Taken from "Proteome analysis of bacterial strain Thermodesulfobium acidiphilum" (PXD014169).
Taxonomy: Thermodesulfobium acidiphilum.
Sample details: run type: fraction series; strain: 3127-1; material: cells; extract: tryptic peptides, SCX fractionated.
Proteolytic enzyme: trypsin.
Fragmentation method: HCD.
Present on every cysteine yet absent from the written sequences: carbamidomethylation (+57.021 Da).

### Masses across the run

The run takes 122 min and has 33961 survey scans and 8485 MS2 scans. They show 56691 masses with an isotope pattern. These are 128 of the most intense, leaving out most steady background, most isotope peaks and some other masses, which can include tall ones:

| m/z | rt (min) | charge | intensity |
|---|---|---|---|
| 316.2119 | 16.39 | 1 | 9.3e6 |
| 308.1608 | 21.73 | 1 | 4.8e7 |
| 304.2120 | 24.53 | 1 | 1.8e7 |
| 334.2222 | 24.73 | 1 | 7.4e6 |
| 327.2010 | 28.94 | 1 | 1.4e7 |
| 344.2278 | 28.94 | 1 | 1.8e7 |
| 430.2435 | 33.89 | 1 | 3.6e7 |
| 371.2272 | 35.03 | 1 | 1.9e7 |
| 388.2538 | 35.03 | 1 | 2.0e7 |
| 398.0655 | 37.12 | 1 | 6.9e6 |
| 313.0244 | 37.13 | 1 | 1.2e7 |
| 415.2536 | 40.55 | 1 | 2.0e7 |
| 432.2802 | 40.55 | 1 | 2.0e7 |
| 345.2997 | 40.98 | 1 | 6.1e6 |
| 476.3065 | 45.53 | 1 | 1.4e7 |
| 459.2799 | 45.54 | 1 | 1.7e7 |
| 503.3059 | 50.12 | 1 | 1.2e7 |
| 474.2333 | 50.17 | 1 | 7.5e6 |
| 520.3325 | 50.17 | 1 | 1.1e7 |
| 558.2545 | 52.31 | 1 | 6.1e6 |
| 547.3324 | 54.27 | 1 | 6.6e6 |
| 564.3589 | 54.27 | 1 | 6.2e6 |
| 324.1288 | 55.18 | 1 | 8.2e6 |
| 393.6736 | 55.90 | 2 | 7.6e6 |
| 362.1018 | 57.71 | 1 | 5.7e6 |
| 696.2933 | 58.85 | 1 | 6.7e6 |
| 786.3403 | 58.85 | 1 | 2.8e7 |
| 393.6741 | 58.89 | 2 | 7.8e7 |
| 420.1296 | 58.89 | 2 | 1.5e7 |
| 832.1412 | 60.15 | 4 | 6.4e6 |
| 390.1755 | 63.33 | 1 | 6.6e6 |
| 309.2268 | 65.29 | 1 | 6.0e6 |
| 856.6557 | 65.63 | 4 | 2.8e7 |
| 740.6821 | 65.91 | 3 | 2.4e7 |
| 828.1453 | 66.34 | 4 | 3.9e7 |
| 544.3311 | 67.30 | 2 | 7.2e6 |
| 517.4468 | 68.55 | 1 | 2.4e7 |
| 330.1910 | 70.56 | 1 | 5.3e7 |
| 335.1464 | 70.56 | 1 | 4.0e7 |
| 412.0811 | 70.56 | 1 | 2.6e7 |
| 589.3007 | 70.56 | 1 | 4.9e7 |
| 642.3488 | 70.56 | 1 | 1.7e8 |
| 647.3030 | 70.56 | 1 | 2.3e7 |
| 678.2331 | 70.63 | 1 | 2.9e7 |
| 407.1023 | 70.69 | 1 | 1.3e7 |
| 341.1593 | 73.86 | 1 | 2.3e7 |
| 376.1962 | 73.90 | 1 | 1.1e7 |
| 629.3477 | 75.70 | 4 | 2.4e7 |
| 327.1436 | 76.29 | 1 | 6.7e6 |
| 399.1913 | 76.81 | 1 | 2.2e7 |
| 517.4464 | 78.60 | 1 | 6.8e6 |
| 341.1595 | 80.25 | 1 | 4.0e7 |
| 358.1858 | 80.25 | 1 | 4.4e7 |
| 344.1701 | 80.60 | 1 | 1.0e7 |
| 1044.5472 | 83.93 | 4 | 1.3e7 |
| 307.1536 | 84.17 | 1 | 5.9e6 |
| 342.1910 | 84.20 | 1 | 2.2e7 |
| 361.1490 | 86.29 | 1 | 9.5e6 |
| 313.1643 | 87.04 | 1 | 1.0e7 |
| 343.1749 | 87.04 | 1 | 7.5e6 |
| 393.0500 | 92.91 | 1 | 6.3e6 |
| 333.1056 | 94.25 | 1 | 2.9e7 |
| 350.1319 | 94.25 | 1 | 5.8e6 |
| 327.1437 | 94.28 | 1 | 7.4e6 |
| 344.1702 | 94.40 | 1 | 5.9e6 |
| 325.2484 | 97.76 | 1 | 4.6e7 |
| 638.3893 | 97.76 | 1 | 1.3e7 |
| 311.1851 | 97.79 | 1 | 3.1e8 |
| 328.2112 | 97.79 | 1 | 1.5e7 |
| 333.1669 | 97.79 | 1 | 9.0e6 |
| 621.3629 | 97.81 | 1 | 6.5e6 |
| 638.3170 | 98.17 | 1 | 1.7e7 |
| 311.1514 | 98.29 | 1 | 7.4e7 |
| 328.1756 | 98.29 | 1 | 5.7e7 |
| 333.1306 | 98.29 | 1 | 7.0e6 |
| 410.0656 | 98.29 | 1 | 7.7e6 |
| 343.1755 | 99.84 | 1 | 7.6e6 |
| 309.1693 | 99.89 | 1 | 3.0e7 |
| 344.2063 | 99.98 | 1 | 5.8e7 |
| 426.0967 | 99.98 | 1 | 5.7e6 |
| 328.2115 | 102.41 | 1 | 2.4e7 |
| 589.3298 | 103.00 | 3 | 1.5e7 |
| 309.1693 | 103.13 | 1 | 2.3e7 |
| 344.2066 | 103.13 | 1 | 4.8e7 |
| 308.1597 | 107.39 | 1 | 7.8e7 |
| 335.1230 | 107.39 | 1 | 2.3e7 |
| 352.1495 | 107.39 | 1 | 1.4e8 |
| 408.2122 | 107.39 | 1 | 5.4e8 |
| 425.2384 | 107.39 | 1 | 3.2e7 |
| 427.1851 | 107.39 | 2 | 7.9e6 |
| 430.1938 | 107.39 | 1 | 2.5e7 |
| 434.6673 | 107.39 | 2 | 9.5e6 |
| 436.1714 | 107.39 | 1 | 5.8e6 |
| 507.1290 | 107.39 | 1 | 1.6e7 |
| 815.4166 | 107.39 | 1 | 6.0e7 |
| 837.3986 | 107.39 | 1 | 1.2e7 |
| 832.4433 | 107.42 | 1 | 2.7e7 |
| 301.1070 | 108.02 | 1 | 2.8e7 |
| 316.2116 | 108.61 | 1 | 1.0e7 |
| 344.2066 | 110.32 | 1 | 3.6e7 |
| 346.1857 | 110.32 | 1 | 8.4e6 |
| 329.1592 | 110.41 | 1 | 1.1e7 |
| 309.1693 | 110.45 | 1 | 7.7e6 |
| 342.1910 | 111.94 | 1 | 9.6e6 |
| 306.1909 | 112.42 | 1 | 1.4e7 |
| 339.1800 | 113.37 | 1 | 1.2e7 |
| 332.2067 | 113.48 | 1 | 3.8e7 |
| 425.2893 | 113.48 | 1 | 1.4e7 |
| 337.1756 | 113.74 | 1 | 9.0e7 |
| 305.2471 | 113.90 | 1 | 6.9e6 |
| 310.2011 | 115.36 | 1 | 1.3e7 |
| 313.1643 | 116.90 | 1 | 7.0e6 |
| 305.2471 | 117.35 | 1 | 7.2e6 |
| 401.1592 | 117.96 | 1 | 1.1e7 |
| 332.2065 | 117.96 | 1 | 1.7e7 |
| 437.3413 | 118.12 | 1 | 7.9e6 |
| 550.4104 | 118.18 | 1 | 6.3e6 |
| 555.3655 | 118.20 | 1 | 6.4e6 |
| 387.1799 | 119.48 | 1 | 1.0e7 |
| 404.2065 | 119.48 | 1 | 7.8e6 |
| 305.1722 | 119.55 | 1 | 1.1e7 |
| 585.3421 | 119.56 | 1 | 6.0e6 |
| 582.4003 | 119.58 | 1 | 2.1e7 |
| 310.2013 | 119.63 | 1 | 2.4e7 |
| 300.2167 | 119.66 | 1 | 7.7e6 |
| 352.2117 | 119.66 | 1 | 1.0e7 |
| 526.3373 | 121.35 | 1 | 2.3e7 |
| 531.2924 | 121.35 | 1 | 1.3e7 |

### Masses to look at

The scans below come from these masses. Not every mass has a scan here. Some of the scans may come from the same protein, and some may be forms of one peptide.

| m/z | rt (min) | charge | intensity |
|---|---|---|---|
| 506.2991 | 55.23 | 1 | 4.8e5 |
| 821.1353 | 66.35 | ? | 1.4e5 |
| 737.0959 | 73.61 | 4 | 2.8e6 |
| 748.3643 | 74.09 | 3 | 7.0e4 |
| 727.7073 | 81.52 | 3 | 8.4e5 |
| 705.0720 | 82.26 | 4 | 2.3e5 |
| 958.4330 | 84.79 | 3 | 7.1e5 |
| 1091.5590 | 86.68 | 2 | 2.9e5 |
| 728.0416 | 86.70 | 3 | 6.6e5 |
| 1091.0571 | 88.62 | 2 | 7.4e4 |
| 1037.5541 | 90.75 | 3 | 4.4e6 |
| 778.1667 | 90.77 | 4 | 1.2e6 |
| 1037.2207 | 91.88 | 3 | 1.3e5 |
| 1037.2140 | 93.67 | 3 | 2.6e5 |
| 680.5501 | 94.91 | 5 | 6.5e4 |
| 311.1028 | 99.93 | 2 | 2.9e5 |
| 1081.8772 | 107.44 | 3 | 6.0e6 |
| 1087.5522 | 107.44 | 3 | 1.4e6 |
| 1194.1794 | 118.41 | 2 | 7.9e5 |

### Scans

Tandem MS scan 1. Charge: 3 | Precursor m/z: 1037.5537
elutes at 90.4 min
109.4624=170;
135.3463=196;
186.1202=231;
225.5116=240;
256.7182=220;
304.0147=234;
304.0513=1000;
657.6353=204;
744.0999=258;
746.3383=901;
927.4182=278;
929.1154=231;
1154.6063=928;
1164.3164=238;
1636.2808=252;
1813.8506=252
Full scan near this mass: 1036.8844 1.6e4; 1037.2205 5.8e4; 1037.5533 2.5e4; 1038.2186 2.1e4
Fragment assignments:
  746.3383 y7
  1154.6063 y11
Interpretation: IVGIDLGTTNSVIAVVESGEPVVIPNSEGSR selected as M+2
Assignment confidence: 60%

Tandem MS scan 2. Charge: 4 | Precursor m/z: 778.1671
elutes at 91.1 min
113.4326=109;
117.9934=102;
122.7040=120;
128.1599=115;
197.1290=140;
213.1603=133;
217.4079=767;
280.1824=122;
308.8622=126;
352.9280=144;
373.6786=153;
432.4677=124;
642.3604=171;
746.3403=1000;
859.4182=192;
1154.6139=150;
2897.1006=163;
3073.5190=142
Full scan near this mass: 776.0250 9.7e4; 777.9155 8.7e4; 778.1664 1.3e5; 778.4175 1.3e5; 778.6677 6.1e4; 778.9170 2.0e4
Fragment assignments:
  746.3403 y7
  373.6786 y7 2+
  859.4182 y8
  1154.6139 y11
  213.1603 b2
  197.1290 internal-PV
Interpretation: IVGIDLGTTNSVIAVVESGEPVVIPNSEGSR selected as M+1
Assignment confidence: 60%

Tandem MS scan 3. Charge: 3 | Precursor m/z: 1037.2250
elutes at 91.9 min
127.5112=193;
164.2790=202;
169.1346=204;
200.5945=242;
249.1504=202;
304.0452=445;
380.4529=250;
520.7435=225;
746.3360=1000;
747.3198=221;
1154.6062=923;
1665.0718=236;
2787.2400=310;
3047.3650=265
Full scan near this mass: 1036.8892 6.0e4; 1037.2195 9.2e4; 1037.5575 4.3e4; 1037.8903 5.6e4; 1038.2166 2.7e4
Fragment assignments:
  746.3360 y7
  1154.6062 y11
Interpretation: IVGIDLGTTNSVIAVVESGEPVVIPNSEGSR selected as M+1
Assignment confidence: 60%

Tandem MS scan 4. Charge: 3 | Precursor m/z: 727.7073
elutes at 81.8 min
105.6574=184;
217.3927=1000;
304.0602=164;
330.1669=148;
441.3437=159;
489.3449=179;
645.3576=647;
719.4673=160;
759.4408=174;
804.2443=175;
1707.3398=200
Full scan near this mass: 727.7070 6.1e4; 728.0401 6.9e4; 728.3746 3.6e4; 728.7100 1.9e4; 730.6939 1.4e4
Fragment assignments:
  645.3576 y6
  330.1669 b3
Interpretation: TEVINYVN[+0.9840]GGFDIIGQVVDK
Assignment confidence: 50%
Other candidates: TEVIN[+0.9840]YVNGGFDIIGQVVDK [10%]

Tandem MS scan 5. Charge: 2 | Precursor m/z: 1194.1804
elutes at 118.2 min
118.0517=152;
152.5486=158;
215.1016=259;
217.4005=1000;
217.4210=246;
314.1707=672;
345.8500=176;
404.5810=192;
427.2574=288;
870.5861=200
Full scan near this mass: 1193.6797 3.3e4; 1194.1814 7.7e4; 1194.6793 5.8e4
Fragment assignments:
  215.1016 b2
  314.1707 b3
  427.2574 b4
Interpretation: DVVLLDVTPLSLGIETLGGVFTK selected as M+1
Assignment confidence: 60%

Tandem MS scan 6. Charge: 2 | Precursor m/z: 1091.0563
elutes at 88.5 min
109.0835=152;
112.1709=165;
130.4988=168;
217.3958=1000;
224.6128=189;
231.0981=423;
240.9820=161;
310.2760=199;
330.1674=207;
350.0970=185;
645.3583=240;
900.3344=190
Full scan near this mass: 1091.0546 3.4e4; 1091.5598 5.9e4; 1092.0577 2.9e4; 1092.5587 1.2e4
Fragment assignments:
  645.3583 y6
  231.0981 b2
  330.1674 b3
Interpretation: TEVINYVN[+0.9840]GGFDIIGQVVDK
Assignment confidence: 45%
Other candidates: TEVIN[+0.9840]YVNGGFDIIGQVVDK [10%]

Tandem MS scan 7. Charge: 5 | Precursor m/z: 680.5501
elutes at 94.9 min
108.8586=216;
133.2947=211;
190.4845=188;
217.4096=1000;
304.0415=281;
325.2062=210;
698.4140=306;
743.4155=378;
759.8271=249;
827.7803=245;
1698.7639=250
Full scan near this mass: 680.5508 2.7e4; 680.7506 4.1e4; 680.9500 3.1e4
Fragment assignments:
  743.4155 y6
  698.4140 b6
Interpretation: REIVSIPIGGIMEVLSSDEGTNEDLPLWAEK selected as M+1
Assignment confidence: 60%

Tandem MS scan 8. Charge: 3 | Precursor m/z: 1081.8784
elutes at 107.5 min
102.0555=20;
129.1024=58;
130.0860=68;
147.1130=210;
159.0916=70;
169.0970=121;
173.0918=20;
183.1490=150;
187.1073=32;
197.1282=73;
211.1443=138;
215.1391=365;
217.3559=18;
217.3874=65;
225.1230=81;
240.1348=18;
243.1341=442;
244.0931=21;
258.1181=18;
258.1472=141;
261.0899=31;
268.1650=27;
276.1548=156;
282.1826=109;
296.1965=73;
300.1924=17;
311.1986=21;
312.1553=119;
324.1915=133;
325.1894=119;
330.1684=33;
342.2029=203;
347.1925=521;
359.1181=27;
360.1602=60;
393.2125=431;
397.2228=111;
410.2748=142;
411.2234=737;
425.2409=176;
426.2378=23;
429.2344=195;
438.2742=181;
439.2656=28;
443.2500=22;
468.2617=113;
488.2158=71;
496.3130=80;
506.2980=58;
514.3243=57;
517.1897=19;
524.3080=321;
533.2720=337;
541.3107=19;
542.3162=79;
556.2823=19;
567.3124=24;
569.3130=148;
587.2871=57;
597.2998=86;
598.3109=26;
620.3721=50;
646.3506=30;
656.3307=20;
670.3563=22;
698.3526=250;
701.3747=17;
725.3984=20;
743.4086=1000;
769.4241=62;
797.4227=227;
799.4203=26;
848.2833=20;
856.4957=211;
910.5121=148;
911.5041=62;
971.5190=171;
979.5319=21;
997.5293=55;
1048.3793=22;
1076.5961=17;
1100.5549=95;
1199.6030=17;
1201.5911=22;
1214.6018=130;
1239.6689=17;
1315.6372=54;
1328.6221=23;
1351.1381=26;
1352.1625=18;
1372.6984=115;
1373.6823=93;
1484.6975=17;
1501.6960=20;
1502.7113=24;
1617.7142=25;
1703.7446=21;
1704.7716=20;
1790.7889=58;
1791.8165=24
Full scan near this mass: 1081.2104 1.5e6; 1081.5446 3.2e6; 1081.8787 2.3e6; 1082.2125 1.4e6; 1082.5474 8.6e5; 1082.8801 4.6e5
Fragment assignments:
  147.1130 y1
  276.1548 y2
  347.1925 y3
  533.2720 y4
  646.3506 y5
  743.4086 y6
  856.4957 y7
  971.5190 y8
  1100.5549 y9
  1214.6018 y10
  1315.6372 y11
  1372.6984 y12
  1501.6960 y13
  1703.7446 y15
  1790.7889 y16
  243.1341 b2
  342.2029 b3
  429.2344 b4
  542.3162 b5
  1239.6689 b12
  129.1024 y1-H2O
  130.0860 y1-NH3
  258.1472 y2-H2O
  330.1684 y3-NH3
  725.3984 y6-H2O
  1484.6975 y13-NH3
  225.1230 b2-H2O
  324.1915 b3-H2O
  411.2234 b4-H2O
  524.3080 b5-H2O
  102.0555 a1
  215.1391 a2
  514.3243 a5
  169.0970 internal-VS-H2O
  183.1490 internal-IP-CO
  187.1073 internal-VS
  211.1443 internal-IP
  244.0931 internal-NE
  261.0899 internal-ME
  268.1650 internal-PIG
  282.1826 internal-IVS-H2O
  300.1924 internal-IVS
  325.1894 internal-PIGG
  359.1181 internal-NED
  360.1602 internal-MEV
  397.2228 internal-PLW
  438.2742 internal-PIGGI
  468.2617 internal-PLWA
  569.3130 internal-PIGGIM
  597.2998 internal-PLWAE
  159.0916 W immonium
  1502.7113 y13 isotope
Interpretation: EIVSIPIGGIMEVLSSDEGTNEDLPLWAEK selected as M+2
Assignment confidence: 95%

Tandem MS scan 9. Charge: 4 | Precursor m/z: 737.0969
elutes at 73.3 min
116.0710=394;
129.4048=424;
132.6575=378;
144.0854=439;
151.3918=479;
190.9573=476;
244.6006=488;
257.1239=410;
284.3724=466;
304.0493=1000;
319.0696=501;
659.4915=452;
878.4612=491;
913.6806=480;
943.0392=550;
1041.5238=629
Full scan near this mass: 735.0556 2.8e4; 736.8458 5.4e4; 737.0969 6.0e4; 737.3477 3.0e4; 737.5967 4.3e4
Fragment assignments:
  878.4612 y7
  1041.5238 y8
Interpretation: STSGDTHLGGDDYDLALANYLADEFRK selected as M+1
Assignment confidence: 55%

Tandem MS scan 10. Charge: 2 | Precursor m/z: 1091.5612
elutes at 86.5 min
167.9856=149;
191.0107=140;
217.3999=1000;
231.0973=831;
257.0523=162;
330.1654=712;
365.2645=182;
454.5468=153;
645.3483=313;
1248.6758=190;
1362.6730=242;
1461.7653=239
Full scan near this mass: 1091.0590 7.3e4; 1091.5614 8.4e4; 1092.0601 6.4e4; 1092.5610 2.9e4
Fragment assignments:
  645.3483 y6
  1362.6730 y13
  1461.7653 y14
  231.0973 b2
  330.1654 b3
Interpretation: TEVINYVN[+0.9840]GGFDIIGQVVDK selected as M+1
Assignment confidence: 75%

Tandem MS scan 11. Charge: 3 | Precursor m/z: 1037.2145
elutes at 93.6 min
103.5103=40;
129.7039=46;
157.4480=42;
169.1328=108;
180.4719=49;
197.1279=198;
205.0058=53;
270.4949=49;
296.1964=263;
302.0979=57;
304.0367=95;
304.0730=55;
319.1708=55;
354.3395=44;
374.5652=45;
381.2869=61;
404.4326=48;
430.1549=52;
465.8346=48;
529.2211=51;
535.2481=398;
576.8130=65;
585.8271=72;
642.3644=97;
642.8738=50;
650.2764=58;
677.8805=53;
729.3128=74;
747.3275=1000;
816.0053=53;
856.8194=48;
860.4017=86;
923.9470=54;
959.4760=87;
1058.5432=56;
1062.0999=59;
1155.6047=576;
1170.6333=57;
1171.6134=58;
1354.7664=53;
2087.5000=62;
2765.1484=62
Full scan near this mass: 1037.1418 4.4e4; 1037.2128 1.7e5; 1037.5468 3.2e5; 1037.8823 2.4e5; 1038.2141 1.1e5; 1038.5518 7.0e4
Fragment assignments:
  319.1708 y3
  535.2481 y5
  650.2764 y6
  747.3275 y7
  860.4017 y8
  959.4760 y9
  1058.5432 y10
  1155.6047 y11
  1170.6333 b12
  1354.7664 b14
  729.3128 y7-H2O
  169.1328 internal-PV-CO
  197.1279 internal-PV
  296.1964 internal-PVV
Interpretation: IVGIDLGTTNSVIAVVESGEPVVIPN[+0.9840]SEGSR
Assignment confidence: 90%

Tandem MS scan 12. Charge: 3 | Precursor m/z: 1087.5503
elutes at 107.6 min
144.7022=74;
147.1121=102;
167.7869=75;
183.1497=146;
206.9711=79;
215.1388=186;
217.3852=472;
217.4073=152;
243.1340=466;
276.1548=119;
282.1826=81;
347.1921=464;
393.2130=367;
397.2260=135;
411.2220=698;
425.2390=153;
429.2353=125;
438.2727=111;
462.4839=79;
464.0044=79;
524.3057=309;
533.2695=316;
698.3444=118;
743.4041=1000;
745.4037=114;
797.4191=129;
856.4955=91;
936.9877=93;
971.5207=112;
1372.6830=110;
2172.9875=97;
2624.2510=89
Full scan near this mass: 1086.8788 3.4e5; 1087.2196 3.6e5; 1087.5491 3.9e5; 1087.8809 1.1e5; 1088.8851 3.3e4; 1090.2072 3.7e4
Fragment assignments:
  147.1121 y1
  276.1548 y2
  347.1921 y3
  533.2695 y4
  743.4041 y6
  856.4955 y7
  971.5207 y8
  1372.6830 y12
  243.1340 b2
  429.2353 b4
  411.2220 b4-H2O
  524.3057 b5-H2O
  215.1388 a2
  397.2260 internal-PLW
  438.2727 internal-PIGGI
Interpretation: EIVSIPIGGIM[+15.9949]EVLSSDEGTNEDLPLWAEK selected as M+3
Assignment confidence: 90%

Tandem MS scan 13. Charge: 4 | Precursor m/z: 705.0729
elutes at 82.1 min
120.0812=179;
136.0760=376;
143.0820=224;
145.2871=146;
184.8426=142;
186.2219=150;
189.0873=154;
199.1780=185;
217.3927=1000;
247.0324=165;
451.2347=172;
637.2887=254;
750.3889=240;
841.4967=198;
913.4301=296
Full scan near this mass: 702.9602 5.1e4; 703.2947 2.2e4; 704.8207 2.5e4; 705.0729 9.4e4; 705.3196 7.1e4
Fragment assignments:
  451.2347 y3
  637.2887 y5
  750.3889 y6
  913.4301 y7
  189.0873 b2
  120.0812 F immonium
  136.0760 Y immonium
Interpretation: STSGDTHLGGDDYDLALANYLADEFR selected as M+1
Assignment confidence: 60%

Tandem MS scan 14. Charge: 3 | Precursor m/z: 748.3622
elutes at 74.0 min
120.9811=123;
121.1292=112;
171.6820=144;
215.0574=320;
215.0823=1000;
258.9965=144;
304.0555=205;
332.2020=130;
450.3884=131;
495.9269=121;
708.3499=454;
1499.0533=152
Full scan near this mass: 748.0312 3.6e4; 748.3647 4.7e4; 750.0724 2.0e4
Fragment assignments:
  708.3499 y6
  332.2020 b3
Interpretation: IFAEYGTFLDTQM[+15.9949]PVSDYK selected as M+2
Assignment confidence: 30%

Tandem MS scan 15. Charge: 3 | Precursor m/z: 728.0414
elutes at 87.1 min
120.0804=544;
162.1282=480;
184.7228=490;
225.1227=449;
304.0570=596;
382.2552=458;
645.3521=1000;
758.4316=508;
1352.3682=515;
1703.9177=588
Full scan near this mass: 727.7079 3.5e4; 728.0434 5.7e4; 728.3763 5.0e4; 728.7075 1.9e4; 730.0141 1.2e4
Fragment assignments:
  645.3521 y6
  758.4316 y7
  120.0804 F immonium
Interpretation: TEVINYVN[+0.9840]GGFDIIGQVVDK selected as M+1
Assignment confidence: 50%
Other candidates: TEVIN[+0.9840]YVNGGFDIIGQVVDK selected as M+1 [10%]

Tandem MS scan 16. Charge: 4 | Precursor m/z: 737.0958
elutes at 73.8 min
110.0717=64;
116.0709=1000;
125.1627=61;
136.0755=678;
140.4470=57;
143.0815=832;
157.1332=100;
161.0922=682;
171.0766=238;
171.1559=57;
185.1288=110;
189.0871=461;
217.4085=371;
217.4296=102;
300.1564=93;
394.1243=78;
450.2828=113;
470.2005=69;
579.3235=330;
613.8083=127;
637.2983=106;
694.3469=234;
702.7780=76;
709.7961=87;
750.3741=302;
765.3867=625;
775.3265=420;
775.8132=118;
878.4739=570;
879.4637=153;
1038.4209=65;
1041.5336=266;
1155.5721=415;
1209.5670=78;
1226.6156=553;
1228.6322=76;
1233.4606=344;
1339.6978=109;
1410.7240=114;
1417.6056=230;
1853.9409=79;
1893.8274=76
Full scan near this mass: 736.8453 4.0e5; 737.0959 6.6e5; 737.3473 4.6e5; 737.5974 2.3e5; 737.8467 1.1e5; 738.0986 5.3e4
Fragment assignments:
  450.2828 y3
  579.3235 y4
  694.3469 y5
  765.3867 y6
  878.4739 y7
  1041.5336 y8
  1155.5721 y9
  1226.6156 y10
  613.8083 y10 2+
  1339.6978 y11
  1410.7240 y12
  189.0871 b2
  1209.5670 y10-NH3
  171.0766 b2-H2O
  161.0922 a2
  157.1332 internal-LA-CO
  185.1288 internal-LA
  300.1564 internal-DLA
  394.1243 internal-DDY
  110.0717 H immonium
  136.0755 Y immonium
Interpretation: STSGDTHLGGDDYDLALANYLADEFRK selected as M+1
Assignment confidence: 90%

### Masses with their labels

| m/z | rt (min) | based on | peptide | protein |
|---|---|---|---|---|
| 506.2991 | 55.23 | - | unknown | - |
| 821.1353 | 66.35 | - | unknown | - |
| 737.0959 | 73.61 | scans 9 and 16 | STSGDTHLGGDDYDLALANYLADEFRK selected as M+1 | dnaK |
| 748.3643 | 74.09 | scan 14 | IFAEYGTFLDTQM[+15.9949]PVSDYK selected as M+2 (only a guess) | rpoA, if the peptide is right |
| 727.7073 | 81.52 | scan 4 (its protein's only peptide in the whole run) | TEVINYVN[+0.9840]GGFDIIGQVVDK (only a guess) | Dissimilatory sulfite reductase alpha subunit (A0A2R4W1J4), if the peptide is right (rests on one peptide) |
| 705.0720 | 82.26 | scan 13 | STSGDTHLGGDDYDLALANYLADEFR selected as M+1 (uncertain) | dnaK, if the peptide is right |
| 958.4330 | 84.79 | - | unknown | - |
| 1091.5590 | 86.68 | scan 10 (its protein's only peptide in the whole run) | TEVINYVN[+0.9840]GGFDIIGQVVDK selected as M+1 (uncertain) | Dissimilatory sulfite reductase alpha subunit (A0A2R4W1J4), if the peptide is right (rests on one peptide) |
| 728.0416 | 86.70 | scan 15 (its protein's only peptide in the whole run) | TEVINYVN[+0.9840]GGFDIIGQVVDK selected as M+1 (only a guess) | Dissimilatory sulfite reductase alpha subunit (A0A2R4W1J4), if the peptide is right (rests on one peptide) |
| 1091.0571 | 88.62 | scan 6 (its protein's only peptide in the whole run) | TEVINYVN[+0.9840]GGFDIIGQVVDK (only a guess) | Dissimilatory sulfite reductase alpha subunit (A0A2R4W1J4), if the peptide is right (rests on one peptide) |
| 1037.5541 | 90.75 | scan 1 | IVGIDLGTTNSVIAVVESGEPVVIPNSEGSR selected as M+2 (uncertain) | dnaK, if the peptide is right |
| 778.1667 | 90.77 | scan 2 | IVGIDLGTTNSVIAVVESGEPVVIPNSEGSR selected as M+1 (uncertain) | dnaK, if the peptide is right |
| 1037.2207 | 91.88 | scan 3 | IVGIDLGTTNSVIAVVESGEPVVIPNSEGSR selected as M+1 (uncertain) | dnaK, if the peptide is right |
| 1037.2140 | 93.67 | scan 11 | IVGIDLGTTNSVIAVVESGEPVVIPN[+0.9840]SEGSR | dnaK |
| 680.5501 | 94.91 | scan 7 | REIVSIPIGGIMEVLSSDEGTNEDLPLWAEK selected as M+1 (uncertain) | TusA-related sulfurtransferase (A0A2R4VZ55), if the peptide is right |
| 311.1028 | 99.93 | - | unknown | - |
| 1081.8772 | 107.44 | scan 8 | EIVSIPIGGIMEVLSSDEGTNEDLPLWAEK selected as M+2 | TusA-related sulfurtransferase (A0A2R4VZ55) |
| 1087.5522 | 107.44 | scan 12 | EIVSIPIGGIM[+15.9949]EVLSSDEGTNEDLPLWAEK selected as M+3 | TusA-related sulfurtransferase (A0A2R4VZ55) |
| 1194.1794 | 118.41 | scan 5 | DVVLLDVTPLSLGIETLGGVFTK selected as M+1 (uncertain) | dnaK, if the peptide is right |

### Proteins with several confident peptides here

- Scans 11 and 16: 2 peptides of Chaperone protein DnaK (dnaK, A0A2R4W0U4). These scans cover residues 5-35 and 216-242 of its 635 residues. Scans 1, 2, 3, 5, 9 and 13 may belong here too.